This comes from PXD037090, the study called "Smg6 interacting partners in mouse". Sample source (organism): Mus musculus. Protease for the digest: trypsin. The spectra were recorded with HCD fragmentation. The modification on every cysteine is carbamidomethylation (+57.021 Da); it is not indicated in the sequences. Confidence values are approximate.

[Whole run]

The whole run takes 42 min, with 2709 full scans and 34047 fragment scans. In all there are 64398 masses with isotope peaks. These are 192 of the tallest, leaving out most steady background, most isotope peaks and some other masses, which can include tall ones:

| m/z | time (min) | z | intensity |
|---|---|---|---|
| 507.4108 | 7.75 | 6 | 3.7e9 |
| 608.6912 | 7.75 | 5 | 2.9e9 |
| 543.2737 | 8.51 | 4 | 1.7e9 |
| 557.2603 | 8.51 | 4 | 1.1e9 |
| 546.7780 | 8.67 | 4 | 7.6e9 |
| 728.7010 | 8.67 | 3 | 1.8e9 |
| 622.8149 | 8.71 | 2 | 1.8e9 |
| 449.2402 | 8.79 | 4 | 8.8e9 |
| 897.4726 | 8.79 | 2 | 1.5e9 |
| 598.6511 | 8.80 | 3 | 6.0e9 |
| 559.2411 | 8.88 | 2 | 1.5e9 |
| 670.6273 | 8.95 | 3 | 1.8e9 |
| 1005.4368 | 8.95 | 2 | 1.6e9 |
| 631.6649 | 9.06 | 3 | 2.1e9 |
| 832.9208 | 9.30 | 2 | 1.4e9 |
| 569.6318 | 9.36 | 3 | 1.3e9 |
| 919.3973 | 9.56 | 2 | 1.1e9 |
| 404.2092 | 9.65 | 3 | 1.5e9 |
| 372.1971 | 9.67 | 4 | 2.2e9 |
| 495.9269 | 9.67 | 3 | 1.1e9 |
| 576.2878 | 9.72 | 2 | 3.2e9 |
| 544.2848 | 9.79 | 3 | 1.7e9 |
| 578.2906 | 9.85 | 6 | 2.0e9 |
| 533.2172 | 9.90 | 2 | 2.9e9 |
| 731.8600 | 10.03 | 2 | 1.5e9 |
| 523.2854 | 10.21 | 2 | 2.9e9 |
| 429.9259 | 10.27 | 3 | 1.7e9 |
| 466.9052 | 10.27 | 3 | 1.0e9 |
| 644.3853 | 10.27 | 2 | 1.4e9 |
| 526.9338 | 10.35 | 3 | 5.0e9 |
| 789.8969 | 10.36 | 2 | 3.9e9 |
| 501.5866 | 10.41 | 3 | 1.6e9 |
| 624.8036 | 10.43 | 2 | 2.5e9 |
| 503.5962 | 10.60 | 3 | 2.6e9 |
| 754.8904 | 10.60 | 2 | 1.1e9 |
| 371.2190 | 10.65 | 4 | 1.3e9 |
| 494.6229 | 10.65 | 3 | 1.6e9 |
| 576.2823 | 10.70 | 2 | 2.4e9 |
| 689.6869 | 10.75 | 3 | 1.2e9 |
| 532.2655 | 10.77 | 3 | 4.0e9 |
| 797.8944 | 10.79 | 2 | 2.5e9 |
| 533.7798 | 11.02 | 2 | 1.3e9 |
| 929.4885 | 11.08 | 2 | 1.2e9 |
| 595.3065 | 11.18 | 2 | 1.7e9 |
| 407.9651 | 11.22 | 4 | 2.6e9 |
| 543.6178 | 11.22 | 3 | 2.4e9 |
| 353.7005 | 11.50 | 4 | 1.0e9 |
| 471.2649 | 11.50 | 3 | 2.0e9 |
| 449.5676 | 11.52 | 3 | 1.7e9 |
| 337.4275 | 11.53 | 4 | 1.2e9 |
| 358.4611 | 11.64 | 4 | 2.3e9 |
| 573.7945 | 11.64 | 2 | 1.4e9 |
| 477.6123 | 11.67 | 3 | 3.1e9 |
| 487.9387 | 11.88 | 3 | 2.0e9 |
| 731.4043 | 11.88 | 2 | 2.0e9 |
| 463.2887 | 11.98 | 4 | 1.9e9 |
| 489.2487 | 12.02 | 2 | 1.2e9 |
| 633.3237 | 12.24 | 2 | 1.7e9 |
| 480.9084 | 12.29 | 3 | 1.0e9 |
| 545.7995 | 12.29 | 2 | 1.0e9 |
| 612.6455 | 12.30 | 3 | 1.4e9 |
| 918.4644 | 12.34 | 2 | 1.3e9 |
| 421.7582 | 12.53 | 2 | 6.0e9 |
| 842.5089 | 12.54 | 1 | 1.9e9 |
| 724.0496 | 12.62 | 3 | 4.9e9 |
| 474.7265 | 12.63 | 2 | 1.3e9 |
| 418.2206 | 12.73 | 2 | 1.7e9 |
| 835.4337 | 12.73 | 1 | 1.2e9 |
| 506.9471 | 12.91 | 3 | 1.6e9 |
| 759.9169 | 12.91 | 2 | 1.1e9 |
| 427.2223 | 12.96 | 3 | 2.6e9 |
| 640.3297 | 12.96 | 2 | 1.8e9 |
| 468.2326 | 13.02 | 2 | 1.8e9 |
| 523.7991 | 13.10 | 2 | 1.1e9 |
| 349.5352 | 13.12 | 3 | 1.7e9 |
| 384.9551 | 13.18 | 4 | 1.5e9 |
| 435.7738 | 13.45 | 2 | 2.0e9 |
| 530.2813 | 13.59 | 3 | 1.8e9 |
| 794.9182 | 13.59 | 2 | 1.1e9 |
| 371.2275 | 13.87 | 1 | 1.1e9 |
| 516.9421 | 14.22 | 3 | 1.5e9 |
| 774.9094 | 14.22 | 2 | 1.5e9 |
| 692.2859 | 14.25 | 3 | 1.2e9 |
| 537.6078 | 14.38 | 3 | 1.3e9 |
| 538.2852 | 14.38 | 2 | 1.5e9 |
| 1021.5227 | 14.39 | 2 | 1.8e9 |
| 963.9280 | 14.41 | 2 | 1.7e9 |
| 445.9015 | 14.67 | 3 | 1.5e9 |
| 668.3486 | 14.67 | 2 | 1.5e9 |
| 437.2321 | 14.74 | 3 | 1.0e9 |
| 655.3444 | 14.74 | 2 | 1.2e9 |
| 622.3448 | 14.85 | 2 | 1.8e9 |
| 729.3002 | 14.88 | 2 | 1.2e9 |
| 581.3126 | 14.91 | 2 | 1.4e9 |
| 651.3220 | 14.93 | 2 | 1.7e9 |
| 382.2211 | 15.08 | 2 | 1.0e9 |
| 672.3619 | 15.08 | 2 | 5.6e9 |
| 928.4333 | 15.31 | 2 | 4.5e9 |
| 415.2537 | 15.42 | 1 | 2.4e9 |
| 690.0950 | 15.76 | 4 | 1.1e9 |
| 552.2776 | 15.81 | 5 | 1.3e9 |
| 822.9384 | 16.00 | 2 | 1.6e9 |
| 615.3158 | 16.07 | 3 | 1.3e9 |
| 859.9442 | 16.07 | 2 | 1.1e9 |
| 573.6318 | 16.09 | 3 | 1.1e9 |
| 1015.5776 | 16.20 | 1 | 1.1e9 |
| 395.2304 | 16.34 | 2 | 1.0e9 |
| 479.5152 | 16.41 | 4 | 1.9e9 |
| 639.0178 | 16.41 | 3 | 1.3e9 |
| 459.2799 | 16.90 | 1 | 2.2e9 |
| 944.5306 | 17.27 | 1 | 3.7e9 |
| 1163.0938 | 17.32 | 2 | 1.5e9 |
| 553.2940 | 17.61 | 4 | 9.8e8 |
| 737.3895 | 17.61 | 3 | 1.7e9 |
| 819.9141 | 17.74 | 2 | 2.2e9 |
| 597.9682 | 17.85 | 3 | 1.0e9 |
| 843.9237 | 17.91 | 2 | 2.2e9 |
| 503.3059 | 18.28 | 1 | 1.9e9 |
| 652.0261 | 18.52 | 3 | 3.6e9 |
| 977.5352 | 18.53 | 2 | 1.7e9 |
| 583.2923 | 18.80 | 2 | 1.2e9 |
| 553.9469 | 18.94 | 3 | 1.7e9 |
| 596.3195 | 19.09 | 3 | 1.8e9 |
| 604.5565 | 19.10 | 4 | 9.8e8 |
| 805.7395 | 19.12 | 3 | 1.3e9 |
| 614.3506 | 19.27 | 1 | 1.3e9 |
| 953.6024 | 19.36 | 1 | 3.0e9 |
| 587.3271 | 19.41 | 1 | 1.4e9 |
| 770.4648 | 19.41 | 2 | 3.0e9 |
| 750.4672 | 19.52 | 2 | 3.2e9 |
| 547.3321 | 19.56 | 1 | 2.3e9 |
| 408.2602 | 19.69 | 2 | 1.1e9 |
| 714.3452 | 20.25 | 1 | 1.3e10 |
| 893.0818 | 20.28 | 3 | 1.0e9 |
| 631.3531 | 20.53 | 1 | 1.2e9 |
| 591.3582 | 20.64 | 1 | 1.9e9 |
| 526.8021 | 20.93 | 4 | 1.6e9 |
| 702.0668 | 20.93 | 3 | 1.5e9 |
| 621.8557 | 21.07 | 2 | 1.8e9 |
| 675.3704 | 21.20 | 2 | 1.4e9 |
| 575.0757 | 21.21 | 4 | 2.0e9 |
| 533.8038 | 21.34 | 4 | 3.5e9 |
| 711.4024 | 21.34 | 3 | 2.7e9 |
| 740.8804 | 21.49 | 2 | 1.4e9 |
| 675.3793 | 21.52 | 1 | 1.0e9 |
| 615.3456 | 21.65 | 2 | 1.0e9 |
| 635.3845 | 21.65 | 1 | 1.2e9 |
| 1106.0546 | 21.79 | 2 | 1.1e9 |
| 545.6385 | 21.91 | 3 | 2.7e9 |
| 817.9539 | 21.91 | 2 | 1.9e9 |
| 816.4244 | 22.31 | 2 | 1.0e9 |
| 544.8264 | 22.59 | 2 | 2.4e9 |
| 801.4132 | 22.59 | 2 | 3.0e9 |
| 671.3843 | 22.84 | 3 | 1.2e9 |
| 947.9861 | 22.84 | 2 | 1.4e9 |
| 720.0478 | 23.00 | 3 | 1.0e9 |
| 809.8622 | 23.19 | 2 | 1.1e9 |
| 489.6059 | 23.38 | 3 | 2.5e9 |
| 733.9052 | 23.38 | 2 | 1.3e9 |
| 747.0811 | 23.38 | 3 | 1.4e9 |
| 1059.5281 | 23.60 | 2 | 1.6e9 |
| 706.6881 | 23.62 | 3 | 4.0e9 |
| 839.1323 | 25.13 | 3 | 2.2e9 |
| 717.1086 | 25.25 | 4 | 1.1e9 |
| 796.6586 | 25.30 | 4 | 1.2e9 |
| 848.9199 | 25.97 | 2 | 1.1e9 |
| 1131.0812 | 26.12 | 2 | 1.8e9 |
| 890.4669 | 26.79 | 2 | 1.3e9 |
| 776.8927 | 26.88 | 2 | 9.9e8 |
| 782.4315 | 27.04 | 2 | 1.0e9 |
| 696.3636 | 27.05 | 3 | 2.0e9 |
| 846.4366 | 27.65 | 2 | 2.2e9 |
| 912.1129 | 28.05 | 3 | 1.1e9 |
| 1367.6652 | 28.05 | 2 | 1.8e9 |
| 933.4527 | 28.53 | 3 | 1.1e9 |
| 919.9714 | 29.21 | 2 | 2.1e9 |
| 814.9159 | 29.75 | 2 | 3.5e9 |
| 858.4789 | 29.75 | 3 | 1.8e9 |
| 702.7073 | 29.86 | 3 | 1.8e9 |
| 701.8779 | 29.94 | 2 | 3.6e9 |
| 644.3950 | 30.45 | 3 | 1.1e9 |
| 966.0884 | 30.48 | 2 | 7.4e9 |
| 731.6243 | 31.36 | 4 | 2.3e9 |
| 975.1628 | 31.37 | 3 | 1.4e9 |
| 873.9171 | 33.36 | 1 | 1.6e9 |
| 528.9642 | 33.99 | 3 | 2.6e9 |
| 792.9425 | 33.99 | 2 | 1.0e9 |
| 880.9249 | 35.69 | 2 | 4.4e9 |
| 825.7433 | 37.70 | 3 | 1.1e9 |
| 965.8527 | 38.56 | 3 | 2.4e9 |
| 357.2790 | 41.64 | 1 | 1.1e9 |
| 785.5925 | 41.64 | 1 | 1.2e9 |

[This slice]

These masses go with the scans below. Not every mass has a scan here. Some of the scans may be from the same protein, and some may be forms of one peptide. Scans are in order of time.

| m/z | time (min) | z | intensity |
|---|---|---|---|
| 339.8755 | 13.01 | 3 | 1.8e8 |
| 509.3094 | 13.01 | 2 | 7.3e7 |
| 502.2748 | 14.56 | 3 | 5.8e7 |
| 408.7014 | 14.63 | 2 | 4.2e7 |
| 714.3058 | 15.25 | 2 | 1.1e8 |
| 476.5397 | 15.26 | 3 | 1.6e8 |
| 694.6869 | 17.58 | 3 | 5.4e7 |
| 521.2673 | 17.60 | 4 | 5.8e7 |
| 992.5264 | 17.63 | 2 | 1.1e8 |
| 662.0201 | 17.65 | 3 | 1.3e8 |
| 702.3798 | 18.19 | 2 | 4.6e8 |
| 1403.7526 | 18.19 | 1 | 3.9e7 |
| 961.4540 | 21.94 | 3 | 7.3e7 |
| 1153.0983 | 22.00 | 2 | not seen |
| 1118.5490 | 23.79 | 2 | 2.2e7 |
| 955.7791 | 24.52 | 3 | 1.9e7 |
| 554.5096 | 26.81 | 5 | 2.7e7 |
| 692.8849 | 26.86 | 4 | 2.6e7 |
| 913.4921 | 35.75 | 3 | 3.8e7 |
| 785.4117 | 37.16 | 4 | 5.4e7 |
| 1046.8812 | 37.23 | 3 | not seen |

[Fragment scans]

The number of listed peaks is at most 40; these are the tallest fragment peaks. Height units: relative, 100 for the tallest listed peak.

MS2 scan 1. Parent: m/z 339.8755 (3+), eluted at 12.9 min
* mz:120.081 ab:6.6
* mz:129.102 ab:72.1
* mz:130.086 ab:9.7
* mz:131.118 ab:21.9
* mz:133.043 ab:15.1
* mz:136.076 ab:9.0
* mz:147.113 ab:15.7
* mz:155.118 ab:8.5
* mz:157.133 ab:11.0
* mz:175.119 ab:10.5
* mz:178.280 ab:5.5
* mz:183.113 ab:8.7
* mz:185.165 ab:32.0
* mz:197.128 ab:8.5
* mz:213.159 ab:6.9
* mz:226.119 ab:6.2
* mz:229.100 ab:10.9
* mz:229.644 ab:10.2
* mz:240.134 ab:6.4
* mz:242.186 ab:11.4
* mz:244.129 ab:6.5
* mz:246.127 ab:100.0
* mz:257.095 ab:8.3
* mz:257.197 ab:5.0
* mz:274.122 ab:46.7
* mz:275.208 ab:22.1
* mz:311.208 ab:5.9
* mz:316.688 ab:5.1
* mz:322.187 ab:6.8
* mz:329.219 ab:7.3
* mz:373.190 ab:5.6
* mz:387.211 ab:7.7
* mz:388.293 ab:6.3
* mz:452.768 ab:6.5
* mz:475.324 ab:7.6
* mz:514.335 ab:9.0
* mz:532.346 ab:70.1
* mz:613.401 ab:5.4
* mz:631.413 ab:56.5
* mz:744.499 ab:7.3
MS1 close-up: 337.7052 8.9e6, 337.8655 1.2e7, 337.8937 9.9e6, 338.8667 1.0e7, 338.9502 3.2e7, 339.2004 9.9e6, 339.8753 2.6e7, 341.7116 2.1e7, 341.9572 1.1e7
Interpretation: LCLVGSLKK
Match probability: 99%
Protein: Piwi-like protein 2 (Piwil2, Q8CDG1)
Peak identities: 246.127: a2, 129.102: y1-H2O, 532.346: y5, 631.413: y6, 274.122: b2, 185.165: LV-CO internal, 275.208: y2, 147.113: y1, 133.043: immonium C(cam), 242.186: LK internal, 130.086: y1-NH3, 514.335: y5-H2O, 387.211: b3, 475.324: y4, 744.499: y7, 329.219: SLK internal, 213.159: LV internal, 244.129: VGS internal, 452.768: y8^2, 388.293: y3, 226.119: VGS-H2O internal, 311.208: SLK-H2O internal, 373.190: CLV internal, 613.401: y6-H2O, 257.197: y2-H2O

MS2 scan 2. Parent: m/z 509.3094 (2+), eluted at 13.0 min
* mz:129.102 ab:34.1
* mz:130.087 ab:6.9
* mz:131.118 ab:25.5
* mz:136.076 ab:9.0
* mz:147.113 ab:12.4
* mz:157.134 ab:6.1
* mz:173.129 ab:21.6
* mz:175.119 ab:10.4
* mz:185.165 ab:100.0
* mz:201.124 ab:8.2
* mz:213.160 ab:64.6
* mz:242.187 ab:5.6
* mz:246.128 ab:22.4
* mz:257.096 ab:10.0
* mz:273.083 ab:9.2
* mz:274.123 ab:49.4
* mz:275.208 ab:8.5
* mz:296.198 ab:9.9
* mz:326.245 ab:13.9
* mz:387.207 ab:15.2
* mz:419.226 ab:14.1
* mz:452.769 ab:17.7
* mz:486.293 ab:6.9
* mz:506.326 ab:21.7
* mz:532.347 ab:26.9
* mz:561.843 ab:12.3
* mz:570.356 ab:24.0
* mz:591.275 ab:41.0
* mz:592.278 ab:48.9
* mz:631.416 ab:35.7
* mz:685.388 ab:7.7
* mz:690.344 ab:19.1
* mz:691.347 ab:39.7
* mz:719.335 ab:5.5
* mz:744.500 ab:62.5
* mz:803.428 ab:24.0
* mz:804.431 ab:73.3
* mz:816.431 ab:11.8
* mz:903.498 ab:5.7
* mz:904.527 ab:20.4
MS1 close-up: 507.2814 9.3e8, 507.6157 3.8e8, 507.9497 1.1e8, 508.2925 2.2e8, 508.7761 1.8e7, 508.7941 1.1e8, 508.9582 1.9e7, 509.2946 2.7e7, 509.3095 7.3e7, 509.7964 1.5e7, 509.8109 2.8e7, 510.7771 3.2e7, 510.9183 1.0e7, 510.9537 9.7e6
The same neutral mass as scan 1, at another charge and at about the same time. The peaks in common include that scan's b2, b3, y1, y2, y5, y6, y7 and y8^2.
Interpretation: LCLVGSLKK
Match probability: 99%
Protein: Piwi-like protein 2 (Piwil2, Q8CDG1)
Peak identities: 744.500: y7, 274.123: b2, 631.416: y6, 129.102: y1-H2O, 532.347: y5, 246.128: a2, 904.527: y8, 452.769: y8^2, 387.207: b3, 147.113: y1, 275.208: y2, 130.087: y1-NH3

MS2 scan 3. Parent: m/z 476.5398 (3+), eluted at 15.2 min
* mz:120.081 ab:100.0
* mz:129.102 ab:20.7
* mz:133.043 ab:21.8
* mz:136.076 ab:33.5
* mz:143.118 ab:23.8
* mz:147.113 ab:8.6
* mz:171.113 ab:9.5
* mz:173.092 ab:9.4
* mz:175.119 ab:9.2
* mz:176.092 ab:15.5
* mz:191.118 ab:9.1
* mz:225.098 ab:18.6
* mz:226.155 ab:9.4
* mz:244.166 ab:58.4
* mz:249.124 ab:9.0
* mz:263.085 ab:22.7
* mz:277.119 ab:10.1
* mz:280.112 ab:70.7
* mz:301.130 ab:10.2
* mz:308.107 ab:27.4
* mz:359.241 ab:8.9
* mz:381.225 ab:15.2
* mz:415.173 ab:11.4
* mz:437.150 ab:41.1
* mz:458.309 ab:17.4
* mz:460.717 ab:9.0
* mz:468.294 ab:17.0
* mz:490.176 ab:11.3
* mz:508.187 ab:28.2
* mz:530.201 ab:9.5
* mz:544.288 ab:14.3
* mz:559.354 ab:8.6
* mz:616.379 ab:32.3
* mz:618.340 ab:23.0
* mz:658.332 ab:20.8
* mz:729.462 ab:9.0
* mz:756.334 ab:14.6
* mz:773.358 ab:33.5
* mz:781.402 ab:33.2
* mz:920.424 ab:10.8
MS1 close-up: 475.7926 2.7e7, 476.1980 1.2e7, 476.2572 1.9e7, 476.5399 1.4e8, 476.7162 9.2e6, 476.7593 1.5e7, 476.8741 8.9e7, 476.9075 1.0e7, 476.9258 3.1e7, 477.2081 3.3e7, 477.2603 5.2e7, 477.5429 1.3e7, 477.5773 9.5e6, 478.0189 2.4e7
Interpretation: CFEAFDNYHPK
Match probability: 99%
Protein: Piwi-like protein 2 (Piwil2, Q8CDG1)
Peak identities: 120.081: immonium F, 280.112: a2, 244.166: y2, 437.150: b3, 136.076: immonium Y, 773.358: y6, 508.187: b4, 308.107: b2, 133.043: a1, 658.332: y5, 129.102: y1-H2O, 381.225: y3, 756.334: y6-NH3, 544.288: y4, 415.173: NYH internal, 490.176: b4-H2O, 920.424: y7, 301.130: YH internal, 277.119: FE internal, 530.201: DNYH internal, 226.155: y2-H2O, 191.118: y3^2, 249.124: FE-CO internal, 460.717: y7^2, 147.113: y1

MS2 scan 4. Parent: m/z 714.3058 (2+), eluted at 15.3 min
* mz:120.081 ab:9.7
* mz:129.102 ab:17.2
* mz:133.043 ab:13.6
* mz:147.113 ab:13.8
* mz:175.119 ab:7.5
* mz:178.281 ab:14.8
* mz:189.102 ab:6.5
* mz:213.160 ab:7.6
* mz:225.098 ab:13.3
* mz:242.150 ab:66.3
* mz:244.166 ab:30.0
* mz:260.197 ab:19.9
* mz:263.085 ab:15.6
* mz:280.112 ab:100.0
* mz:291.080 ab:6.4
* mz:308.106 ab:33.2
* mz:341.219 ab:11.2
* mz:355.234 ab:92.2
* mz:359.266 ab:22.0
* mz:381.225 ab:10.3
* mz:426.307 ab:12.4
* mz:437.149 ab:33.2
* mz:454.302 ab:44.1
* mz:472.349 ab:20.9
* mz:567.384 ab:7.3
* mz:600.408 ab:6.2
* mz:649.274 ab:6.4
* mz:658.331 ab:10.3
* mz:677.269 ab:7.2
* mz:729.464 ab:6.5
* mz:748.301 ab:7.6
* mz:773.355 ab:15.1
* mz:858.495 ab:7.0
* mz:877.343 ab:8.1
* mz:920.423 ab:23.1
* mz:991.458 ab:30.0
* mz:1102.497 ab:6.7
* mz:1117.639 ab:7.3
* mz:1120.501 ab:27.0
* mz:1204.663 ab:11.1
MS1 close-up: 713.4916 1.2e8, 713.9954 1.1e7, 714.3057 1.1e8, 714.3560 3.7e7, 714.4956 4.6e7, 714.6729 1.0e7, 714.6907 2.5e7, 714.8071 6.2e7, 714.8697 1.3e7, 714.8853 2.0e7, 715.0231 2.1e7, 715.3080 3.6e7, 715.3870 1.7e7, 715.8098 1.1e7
The same neutral mass as scan 3, in a different charge state and at about the same time. The peaks in common include that scan's b2, b3, y1, y2, y3, y5, y6 and y7.
Interpretation: CFEAFDNYHPK
Match probability: 99%
Protein: Piwi-like protein 2 (Piwil2, Q8CDG1)
Peak identities: 280.112: a2, 308.106: b2, 437.149: b3, 991.458: y8, 244.166: y2, 1120.501: y9, 920.423: y7, 129.102: y1-H2O, 773.355: y6, 147.113: y1, 133.043: a1, 381.225: y3, 658.331: y5, 120.081: immonium F, 1102.497: y9-H2O

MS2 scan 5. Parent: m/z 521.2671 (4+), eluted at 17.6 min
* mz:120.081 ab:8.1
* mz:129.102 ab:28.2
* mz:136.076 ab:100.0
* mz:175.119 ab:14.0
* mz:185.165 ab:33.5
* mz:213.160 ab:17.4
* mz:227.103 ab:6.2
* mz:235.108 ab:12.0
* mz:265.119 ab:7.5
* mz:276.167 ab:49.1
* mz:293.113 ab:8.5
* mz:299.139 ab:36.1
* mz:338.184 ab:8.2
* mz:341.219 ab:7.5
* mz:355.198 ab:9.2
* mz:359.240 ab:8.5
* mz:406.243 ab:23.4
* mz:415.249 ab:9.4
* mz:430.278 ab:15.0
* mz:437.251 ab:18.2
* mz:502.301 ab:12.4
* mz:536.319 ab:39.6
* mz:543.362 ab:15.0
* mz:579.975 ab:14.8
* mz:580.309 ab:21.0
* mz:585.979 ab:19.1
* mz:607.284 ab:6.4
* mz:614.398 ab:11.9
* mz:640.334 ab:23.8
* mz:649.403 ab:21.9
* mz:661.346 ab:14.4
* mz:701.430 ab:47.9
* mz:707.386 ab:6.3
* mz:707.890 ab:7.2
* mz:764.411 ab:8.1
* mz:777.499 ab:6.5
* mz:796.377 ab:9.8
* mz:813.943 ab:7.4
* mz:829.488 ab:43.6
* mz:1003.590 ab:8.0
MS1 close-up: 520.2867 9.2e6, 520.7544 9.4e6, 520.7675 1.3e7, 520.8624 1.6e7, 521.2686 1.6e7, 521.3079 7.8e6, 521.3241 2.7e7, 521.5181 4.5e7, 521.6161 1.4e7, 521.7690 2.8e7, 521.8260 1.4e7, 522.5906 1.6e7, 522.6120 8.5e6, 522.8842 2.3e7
Interpretation: YYEVNHCLPEKIVVYR
Match probability: 99%
Protein: Piwi-like protein 2 (Piwil2, Q8CDG1)
Peak identities: 136.076: immonium Y, 536.319: y4, 299.139: a2, 185.165: IV-CO internal, 640.334: y15^3, 649.403: y5, 585.979: y14^3, 437.251: y3, 213.160: IV internal, 175.119: y1, 502.301: y8^2, 355.198: PEK internal, 293.113: YE internal, 338.184: y2, 764.411: y12^2, 1003.590: y8, 265.119: YE-CO internal, 813.943: y13^2, 707.890: y11^2 iso1, 777.499: y6, 707.386: y11^2, 227.103: PE internal

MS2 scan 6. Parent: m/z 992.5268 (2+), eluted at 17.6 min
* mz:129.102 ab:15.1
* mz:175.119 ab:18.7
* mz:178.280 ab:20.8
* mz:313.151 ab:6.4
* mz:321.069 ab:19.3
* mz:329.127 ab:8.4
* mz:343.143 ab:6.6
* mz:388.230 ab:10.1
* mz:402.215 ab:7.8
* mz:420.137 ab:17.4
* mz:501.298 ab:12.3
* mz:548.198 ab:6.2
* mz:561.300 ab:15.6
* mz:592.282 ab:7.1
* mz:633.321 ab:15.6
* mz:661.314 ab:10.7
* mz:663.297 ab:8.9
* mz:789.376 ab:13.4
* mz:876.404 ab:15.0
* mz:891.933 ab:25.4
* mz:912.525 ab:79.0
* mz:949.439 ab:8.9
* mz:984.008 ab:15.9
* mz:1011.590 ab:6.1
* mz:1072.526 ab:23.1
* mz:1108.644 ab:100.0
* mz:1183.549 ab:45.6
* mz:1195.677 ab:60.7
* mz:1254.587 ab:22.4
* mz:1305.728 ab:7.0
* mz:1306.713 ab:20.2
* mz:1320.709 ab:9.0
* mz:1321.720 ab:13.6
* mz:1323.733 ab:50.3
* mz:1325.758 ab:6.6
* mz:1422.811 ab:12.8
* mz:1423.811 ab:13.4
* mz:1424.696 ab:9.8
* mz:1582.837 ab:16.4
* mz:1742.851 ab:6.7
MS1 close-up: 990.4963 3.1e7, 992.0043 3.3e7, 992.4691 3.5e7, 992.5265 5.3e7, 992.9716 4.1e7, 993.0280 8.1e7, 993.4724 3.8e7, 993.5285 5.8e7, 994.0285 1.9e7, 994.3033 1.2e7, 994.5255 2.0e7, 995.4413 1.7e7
Interpretation: KLCCVQSPVPSQVINVR
Match probability: 99%
Protein: Piwi-like protein 2 (Piwil2, Q8CDG1)
Peak identities: 1108.644: y10, 912.525: y8, 1195.677: y11, 1323.733: y12, 1072.526: b9, 1306.713: y12-NH3, 321.069: CC internal, 175.119: y1, 420.137: CCV internal, 1582.837: y14, 984.008: parent-NH3^2, 633.321: a5, 876.404: b7, 1423.811: y13 iso1, 789.376: b6, 1422.811: y13, 661.314: b5, 388.230: y3, 402.215: b3, 1305.728: y12-H2O, 1742.851: y15, 313.151: QSP internal, 548.198: CCVQ internal, 1011.590: y9
Likely interfering peptide: SNPGGFGIAPHCLDEGTVR, 2+, precursor 992.47. Ions: 561.300: y5, 949.439: y8, 1183.549: y10, 1254.587: y11, 1424.696: y13

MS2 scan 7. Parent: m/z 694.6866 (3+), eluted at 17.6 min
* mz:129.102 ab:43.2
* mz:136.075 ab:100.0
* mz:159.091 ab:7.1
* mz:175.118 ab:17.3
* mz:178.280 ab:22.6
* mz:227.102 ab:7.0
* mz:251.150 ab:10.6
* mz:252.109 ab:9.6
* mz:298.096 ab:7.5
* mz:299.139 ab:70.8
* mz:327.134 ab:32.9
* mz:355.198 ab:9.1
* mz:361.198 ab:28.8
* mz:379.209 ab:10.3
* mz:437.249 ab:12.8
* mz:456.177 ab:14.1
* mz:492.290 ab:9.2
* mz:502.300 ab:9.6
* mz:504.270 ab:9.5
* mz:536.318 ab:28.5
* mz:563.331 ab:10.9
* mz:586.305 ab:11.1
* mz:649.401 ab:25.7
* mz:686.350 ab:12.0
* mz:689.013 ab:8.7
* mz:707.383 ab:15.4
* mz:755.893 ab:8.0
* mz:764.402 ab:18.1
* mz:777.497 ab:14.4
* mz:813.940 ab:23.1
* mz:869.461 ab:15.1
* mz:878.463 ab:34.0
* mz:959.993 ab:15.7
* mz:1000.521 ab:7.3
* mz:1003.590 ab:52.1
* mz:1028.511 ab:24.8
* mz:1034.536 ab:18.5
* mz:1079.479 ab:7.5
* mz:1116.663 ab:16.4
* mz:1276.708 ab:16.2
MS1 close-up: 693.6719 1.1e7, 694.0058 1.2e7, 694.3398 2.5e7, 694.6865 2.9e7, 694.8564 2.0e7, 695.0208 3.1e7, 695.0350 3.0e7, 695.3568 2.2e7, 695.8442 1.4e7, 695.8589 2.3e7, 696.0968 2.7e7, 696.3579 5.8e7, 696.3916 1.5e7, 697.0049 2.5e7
Same neutral mass as scan 5, at another charge and at about the same time. Recurring here: scan 5's y4, y5, y6, y8, y8^2, y11^2, y12^2 and y13^2.
Interpretation: YYEVNHCLPEKIVVYR
Match probability: 99%
Protein: Piwi-like protein 2 (Piwil2, Q8CDG1)
Peak identities: 136.075: immonium Y, 299.139: a2, 1003.590: y8, 878.463: y14^2, 327.134: b2, 536.318: y4, 649.401: y5, 813.940: y13^2, 764.402: y12^2, 175.118: y1, 1116.663: y9, 1276.708: y10, 959.993: y15^2, 707.383: y11^2, 869.461: y14-H2O^2, 777.497: y6, 456.177: b3, 437.249: y3, 502.300: y8^2, 252.109: NH internal, 355.198: PEK internal, 689.013: parent-NH3^3, 755.893: y12-NH3^2, 298.096: HC internal, 227.102: PE internal

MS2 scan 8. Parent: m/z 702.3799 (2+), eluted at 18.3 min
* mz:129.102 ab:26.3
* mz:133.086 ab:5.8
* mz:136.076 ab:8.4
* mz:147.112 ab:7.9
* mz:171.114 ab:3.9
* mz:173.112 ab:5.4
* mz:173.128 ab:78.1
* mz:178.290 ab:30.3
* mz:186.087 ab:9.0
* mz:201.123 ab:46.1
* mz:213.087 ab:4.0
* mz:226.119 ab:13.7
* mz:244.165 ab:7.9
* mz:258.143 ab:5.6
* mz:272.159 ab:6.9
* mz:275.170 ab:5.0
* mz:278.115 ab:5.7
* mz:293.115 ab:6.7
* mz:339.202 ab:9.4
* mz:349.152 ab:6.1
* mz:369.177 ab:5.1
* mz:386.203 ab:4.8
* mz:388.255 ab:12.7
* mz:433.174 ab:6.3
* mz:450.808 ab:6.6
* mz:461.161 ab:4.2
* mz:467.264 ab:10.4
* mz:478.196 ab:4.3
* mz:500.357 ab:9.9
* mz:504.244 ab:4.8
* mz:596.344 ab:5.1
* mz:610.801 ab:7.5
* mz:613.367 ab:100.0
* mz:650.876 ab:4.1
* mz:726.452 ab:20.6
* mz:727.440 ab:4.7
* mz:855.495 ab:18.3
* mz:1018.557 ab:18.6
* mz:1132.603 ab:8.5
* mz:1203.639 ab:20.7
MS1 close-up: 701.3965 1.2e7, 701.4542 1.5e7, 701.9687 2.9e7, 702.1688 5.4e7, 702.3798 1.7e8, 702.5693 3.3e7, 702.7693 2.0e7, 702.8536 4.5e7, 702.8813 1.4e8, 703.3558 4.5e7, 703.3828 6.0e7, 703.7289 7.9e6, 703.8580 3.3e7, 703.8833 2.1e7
Interpretation: TVANYEIPQLQK
Match probability: 99%
Protein: Piwi-like protein 2 (Piwil2, Q8CDG1)
Peak identities: 613.367: y5, 173.128: a2, 201.123: b2, 129.102: y1-H2O, 1203.639: y10, 726.452: y6, 1018.557: y8, 855.495: y7, 226.119: PQ internal, 388.255: y3, 467.264: PQLQ internal, 339.202: IPQ internal, 186.087: AN internal, 1132.603: y9, 136.076: immonium Y, 147.112: y1, 244.165: a3, 272.159: b3, 293.115: YE internal, 349.152: ANY internal, 278.115: NY internal, 258.143: y2-NH3, 369.177: b4-NH3, 596.344: y5-NH3, 275.170: y2, 386.203: b4, 478.196: ANYE internal, 171.114: VA internal

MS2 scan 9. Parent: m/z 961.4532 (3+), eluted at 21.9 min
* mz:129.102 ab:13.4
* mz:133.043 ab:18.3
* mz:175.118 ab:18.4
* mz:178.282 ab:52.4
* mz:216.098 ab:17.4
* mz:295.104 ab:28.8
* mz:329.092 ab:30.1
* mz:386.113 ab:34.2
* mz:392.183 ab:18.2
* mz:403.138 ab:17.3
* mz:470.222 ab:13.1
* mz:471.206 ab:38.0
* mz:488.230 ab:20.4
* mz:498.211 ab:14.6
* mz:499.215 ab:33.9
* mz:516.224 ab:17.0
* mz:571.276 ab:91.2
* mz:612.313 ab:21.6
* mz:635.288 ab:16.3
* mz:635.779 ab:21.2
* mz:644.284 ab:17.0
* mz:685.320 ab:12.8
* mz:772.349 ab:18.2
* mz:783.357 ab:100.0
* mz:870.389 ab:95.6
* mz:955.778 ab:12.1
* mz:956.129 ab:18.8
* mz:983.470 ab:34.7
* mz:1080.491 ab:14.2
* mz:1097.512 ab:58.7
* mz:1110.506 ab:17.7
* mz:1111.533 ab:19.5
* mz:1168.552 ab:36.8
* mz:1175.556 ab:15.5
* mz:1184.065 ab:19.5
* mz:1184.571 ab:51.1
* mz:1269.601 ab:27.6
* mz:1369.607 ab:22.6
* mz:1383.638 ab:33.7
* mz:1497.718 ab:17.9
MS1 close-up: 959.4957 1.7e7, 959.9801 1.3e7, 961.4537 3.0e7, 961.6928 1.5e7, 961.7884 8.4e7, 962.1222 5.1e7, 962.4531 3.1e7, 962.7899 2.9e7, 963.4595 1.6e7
Interpretation: QGCGIPTHYICVLNTANLSPDHMQR
Match probability: 99%
Protein: Piwi-like protein 2 (Piwil2, Q8CDG1)
Peak identities: 783.357: y6, 870.389: y7, 571.276: y4, 1097.512: y9, 1184.571: y20^2 iso1, 1168.552: y10, 983.470: y8, 386.113: b4-NH3, 499.215: b9-NH3^2, 1383.638: y12, 329.092: b3-NH3, 1269.601: y11, 1369.607: b12-NH3, 612.313: PTHYI internal, 488.230: a5, 1184.065: y20^2, 175.118: y1, 133.043: immonium C(cam), 392.183: y6^2, 772.349: PTHYIC internal, 1110.506: b10-NH3, 216.098: NT internal, 403.138: b4, 516.224: b5, 644.284: b11^2, 1175.556: y20-NH3^2, 498.211: b5-H2O, 1080.491: y9-NH3, 955.778: parent-NH3^3

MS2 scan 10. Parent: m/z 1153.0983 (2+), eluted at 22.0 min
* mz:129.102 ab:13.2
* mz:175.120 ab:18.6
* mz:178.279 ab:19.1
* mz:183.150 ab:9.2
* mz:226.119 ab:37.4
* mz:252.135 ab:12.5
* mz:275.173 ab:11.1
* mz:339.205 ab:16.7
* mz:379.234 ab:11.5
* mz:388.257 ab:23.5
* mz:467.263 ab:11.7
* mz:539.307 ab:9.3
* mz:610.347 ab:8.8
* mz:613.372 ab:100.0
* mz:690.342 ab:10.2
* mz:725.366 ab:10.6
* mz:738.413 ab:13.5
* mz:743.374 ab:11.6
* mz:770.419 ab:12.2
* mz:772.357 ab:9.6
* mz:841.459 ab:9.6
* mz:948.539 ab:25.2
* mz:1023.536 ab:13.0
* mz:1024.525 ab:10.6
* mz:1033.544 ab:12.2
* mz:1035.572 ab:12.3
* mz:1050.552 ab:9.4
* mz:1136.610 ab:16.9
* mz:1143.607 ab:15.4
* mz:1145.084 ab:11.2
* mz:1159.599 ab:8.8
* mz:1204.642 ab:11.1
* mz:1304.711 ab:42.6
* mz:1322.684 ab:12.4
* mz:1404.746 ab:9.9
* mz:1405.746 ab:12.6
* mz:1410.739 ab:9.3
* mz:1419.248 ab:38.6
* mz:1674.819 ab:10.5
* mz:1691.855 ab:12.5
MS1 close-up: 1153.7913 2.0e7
Interpretation: DGVSDGQLKTVANYEIPQLQK selected as M+2
Match probability: 45%
Other candidates: DGVSDGQLKTVAN(deam)YEIPQLQK selected as M+1 (prob. 15%)
Protein: Piwi-like protein 2 (Piwil2, Q8CDG1), if the peptide is right
Peak identities for the leading candidate: 613.372: y5, 388.257: y3, 339.205: IPQ internal, 1143.607: parent-NH3^2, 129.102: y1-H2O, 467.263: PQLQ internal, 275.173: y2, 772.357: b8

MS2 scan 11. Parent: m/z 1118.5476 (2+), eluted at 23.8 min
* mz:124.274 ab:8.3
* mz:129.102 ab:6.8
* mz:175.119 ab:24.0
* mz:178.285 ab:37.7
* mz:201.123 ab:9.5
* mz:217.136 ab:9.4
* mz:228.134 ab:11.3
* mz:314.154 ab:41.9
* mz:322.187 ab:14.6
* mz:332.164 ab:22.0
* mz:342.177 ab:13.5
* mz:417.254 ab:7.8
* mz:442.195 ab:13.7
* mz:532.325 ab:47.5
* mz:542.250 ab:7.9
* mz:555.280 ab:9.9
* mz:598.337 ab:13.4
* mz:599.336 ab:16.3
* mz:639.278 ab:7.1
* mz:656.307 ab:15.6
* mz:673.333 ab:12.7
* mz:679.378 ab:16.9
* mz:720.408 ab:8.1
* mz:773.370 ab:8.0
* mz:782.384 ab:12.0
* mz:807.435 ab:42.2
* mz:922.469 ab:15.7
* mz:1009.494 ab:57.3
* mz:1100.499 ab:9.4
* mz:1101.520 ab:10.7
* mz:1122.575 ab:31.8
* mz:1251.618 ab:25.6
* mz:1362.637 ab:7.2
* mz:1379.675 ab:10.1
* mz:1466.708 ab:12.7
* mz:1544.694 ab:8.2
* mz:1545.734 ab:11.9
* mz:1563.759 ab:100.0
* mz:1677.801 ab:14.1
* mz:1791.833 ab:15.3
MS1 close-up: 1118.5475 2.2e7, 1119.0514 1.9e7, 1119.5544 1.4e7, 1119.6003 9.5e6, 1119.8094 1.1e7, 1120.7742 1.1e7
Interpretation: ISMINNPSQEISDSSTPIFR
Match probability: 99%
Protein: UDP-glucose:glycoprotein glucosyltransferase 1 (Uggt1, Q6P5E4)
Peak identities: 1563.759: y14, 1009.494: y9, 532.325: y4, 807.435: y7, 314.154: b3-H2O, 1122.575: y10, 1251.618: y11, 175.119: y1, 332.164: b3, 922.469: y8, 656.307: b6-NH3, 1791.833: y16, 322.187: y2, 1677.801: y15, 442.195: PSQE internal, 342.177: INN internal, 1466.708: y13, 673.333: b6, 782.384: y14^2, 1545.734: y14-H2O, 228.134: IN internal, 1379.675: y12, 555.280: PSQEI internal, 201.123: b2, 720.408: y6, 1362.637: y12-NH3

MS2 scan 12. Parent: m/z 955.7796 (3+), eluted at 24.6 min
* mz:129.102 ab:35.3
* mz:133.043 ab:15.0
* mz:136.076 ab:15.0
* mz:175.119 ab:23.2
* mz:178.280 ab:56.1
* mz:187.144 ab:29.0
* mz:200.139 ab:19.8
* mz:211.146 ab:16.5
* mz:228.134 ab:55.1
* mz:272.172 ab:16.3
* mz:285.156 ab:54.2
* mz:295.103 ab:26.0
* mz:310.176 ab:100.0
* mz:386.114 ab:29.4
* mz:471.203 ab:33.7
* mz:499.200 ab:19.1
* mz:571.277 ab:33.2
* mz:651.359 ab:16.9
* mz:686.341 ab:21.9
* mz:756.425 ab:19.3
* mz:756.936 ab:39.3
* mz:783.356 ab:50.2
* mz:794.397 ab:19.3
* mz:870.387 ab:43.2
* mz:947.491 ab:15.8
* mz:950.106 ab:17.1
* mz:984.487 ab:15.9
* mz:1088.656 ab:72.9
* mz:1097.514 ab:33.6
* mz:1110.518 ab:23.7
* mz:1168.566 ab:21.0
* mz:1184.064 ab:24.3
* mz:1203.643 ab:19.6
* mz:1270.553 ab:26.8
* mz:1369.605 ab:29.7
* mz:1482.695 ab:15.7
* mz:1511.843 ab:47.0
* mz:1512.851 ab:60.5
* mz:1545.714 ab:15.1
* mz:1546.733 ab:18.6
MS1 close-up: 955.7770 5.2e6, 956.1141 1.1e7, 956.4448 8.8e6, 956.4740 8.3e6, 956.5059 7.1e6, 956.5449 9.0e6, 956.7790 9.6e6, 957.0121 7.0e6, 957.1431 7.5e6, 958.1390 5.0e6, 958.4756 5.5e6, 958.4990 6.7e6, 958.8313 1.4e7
Against scan 9, this peptide measures about 17.02 Da lighter. Shared peaks include scan 9's y1, y4, y6, y7, y9, y10 and y20^2. Moved by the same mass: scan 9's b4 to 386.114, b5 to 499.200.
Interpretation: (pyro)-QGCGIPTHYICVLNTANLSPDHMQR
Match probability: 99%
Protein: Piwi-like protein 2 (Piwil2, Q8CDG1)
Peak identities: 783.356: y6, 870.387: y7, 471.203: a5, 1097.514: y9, 571.277: y4, 1369.605: b12, 386.114: b4, 1270.553: b11, 1184.064: y20^2, 1110.518: b10, 175.119: y1, 1168.566: y10, 499.200: b5, 950.106: parent-NH3^3, 1482.695: b13, 136.076: immonium Y, 133.043: immonium C(cam)

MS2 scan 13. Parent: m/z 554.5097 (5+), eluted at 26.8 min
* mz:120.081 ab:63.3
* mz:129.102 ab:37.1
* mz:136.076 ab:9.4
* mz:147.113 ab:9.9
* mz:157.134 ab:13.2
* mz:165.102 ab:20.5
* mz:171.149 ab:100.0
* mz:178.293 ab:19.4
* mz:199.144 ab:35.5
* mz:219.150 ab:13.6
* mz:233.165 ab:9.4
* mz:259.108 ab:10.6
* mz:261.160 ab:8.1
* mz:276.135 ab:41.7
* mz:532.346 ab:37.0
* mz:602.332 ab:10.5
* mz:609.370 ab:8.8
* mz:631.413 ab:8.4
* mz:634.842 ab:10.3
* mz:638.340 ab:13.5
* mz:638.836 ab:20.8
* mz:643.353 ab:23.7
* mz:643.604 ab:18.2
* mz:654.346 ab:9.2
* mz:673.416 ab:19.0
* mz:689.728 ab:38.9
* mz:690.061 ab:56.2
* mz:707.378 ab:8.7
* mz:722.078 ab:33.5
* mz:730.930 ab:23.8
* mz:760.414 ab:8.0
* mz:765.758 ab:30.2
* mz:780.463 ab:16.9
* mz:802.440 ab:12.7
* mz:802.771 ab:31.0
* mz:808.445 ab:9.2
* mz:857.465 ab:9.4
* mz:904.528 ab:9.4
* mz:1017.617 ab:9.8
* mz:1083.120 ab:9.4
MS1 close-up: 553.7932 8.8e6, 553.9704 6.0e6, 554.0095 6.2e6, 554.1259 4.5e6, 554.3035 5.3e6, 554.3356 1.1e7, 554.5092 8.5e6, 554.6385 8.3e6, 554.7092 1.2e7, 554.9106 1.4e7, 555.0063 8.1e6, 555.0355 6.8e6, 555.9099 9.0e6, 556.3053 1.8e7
Relative to scan 1, this peptide measures about 1750.91 Da heavier. Recurring here: scan 1's y1, y5 and y6.
Interpretation: VVFQMPHQEIVDSLKLCLVGSLKK
Match probability: 99%
Protein: Piwi-like protein 2 (Piwil2, Q8CDG1)
Peak identities: 171.149: a2, 120.081: immonium F, 690.061: y18^3 iso1, 276.135: FQ internal, 689.728: y18^3, 129.102: y1-H2O, 532.346: y5, 199.144: b2, 722.078: y19^3, 765.758: y20^3, 730.930: y13^2, 673.416: y12^2, 780.463: y14^2, 147.113: y1, 1017.617: y9, 857.465: y22^3, 904.528: y8, 808.445: y21^3, 631.413: y6

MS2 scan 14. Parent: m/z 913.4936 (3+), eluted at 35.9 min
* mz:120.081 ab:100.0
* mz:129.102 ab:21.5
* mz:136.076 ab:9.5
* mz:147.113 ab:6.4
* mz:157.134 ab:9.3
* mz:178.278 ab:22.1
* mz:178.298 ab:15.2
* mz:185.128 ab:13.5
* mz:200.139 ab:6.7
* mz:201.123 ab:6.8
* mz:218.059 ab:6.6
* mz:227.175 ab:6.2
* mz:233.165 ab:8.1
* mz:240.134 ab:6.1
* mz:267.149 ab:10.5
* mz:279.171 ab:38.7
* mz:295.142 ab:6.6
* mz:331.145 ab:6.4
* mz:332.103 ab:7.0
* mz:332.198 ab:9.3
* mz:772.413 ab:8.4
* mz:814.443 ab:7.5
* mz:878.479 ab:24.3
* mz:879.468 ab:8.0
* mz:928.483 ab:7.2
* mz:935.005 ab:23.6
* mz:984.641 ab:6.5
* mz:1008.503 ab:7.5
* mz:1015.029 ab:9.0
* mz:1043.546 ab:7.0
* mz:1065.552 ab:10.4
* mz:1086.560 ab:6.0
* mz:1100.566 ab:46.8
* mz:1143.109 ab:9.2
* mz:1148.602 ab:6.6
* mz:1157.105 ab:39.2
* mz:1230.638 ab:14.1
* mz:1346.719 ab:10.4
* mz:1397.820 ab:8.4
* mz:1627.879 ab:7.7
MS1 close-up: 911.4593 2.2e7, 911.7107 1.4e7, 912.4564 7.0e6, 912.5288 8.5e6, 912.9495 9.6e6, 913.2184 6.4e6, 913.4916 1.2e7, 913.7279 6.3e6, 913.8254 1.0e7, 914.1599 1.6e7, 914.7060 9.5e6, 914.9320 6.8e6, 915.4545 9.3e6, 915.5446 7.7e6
Interpretation: LAFLSGQILHHEPAIQLCGNLFFL
Match probability: 90%
Protein: Piwi-like protein 2 (Piwil2, Q8CDG1)
Peak identities: 120.081: immonium F, 1100.566: b20^2, 1157.105: b21^2, 279.171: y2, 878.479: b16^2, 935.005: b17^2, 1230.638: b22^2, 185.128: b2, 267.149: FF-CO internal, 1346.719: b12, 157.134: a2, 332.198: b3, 1015.029: b18^2, 1627.879: b15, 814.443: b15^2, 1043.546: b19^2, 332.103: CGN internal, 201.123: LS internal, 218.059: CG internal, 1148.602: b21-NH3^2, 295.142: FF internal, 331.145: LCG internal, 227.175: IL internal

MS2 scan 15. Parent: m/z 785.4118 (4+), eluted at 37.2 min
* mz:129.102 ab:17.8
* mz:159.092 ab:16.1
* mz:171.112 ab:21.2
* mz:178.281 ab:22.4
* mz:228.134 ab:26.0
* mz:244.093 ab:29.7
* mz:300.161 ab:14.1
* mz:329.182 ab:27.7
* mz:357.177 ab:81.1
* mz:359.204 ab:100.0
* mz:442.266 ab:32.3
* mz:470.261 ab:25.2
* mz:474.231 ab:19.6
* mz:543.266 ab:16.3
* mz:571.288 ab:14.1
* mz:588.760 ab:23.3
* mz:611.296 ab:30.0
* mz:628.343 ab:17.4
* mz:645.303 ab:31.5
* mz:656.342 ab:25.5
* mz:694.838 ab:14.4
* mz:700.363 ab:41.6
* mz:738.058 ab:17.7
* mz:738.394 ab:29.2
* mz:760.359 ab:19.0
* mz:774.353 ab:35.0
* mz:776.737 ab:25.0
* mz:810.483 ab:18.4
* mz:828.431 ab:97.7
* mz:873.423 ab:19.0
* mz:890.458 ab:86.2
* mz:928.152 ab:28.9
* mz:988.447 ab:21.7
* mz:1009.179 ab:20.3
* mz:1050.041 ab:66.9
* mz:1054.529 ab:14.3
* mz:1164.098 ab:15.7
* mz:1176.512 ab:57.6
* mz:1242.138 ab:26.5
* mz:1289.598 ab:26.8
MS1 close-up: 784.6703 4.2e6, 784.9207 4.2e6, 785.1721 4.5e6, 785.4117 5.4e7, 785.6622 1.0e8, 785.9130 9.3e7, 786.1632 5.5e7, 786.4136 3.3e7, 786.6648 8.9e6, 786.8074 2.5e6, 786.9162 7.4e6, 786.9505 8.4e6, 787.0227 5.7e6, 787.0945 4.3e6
Interpretation: LGGELWGVDIPLKQLMVIGMDVYHDPSR
Match probability: 99%
Protein: Piwi-like protein 2 (Piwil2, Q8CDG1)
Peak identities: 359.204: y3, 828.431: y22^3, 890.458: y23^3, 357.177: b4, 1050.041: y18^2, 1176.512: y10, 700.363: y18^3, 774.353: y6, 442.266: a5, 645.303: y11^2, 611.296: y5, 244.093: GGE internal, 738.394: y19^3 iso1, 928.152: y24^3, 329.182: a4, 1289.598: y11, 1242.138: y22^2, 228.134: b3, 656.342: b6, 470.261: b5, 588.760: y10^2, 988.447: y8, 171.112: b2, 1009.179: y27^3, 474.231: y4, 873.423: y7, 760.359: y13^2, 738.058: y19^3, 628.343: a6, 159.092: immonium W, 1164.098: y20^2, 694.838: y12^2

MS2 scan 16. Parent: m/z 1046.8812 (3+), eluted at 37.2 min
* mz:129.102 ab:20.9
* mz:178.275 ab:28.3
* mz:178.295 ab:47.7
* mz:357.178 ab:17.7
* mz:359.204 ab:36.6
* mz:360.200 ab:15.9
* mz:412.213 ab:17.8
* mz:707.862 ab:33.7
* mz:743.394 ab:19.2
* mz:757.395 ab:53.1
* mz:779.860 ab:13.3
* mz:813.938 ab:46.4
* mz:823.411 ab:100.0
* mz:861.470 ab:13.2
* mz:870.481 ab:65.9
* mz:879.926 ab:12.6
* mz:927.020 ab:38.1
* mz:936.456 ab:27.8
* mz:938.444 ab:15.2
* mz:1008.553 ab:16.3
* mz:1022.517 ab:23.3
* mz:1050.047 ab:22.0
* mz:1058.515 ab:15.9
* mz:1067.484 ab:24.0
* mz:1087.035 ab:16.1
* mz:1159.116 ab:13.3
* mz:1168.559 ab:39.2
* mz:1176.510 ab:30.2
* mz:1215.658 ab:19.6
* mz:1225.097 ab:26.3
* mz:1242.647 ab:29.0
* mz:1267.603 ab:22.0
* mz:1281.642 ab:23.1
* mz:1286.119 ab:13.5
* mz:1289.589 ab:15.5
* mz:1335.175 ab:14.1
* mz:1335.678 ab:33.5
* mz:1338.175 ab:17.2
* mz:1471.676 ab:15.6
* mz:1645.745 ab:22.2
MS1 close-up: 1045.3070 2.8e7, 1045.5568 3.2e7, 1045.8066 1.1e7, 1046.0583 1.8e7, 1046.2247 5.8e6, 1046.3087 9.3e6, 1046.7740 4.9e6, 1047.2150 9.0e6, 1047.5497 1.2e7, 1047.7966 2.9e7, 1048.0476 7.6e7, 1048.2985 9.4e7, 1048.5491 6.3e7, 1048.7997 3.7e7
The same neutral mass as scan 15, in a different charge state and at about the same time. Shared peaks include scan 15's b4, y3, y10, y11 and y18^2.
Interpretation: LGGELWGVDIPLKQLMVIGMDVYHDPSR
Match probability: 60%
Protein: Piwi-like protein 2 (Piwil2, Q8CDG1), if the peptide is right
Peak identities: 359.204: y3, 1335.678: y23^2 iso1, 1176.510: y10, 936.456: y16-NH3^2, 1022.517: b10-H2O, 1050.047: y18^2, 357.178: b4, 1289.589: y11, 1335.175: y23^2

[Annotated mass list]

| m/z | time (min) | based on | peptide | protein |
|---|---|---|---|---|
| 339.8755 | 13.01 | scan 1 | LCLVGSLKK | Piwil2 |
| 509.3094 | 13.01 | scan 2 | LCLVGSLKK | Piwil2 |
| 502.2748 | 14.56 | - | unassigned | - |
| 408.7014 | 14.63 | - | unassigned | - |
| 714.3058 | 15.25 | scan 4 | CFEAFDNYHPK | Piwil2 |
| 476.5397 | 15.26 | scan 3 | CFEAFDNYHPK | Piwil2 |
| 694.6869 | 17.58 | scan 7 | YYEVNHCLPEKIVVYR | Piwil2 |
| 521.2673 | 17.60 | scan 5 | YYEVNHCLPEKIVVYR | Piwil2 |
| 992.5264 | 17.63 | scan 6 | KLCCVQSPVPSQVINVR | Piwil2 |
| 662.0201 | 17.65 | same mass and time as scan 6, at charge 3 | KLCCVQSPVPSQVINVR | Piwil2 |
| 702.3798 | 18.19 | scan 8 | TVANYEIPQLQK | Piwil2 |
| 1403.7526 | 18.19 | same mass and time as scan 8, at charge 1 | TVANYEIPQLQK | Piwil2 |
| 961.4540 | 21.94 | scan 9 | QGCGIPTHYICVLNTANLSPDHMQR | Piwil2 |
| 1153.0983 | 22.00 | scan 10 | DGVSDGQLKTVANYEIPQLQK selected as M+2 (only a guess) | Piwil2, if the peptide is right |
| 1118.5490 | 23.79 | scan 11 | ISMINNPSQEISDSSTPIFR | Uggt1 |
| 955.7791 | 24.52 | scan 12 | (pyro)-QGCGIPTHYICVLNTANLSPDHMQR | Piwil2 |
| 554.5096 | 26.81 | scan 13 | VVFQMPHQEIVDSLKLCLVGSLKK | Piwil2 |
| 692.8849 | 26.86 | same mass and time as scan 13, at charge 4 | VVFQMPHQEIVDSLKLCLVGSLKK | Piwil2 |
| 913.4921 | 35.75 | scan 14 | LAFLSGQILHHEPAIQLCGNLFFL | Piwil2 |
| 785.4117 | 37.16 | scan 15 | LGGELWGVDIPLKQLMVIGMDVYHDPSR | Piwil2 |
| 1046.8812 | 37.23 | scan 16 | LGGELWGVDIPLKQLMVIGMDVYHDPSR (uncertain) | Piwil2, if the peptide is right |

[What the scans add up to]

- Scans 1, 2, 3, 4, 5, 6, 7, 8, 9, 12, 13, 14 and 15: 9 peptides of Piwi-like protein 2 (Piwil2, Q8CDG1). These scans cover residues 684-700, 723-750, 773-812, 822-844, 896-920 and 948-971 of its 971 residues. Scans 10 and 16 may belong here too.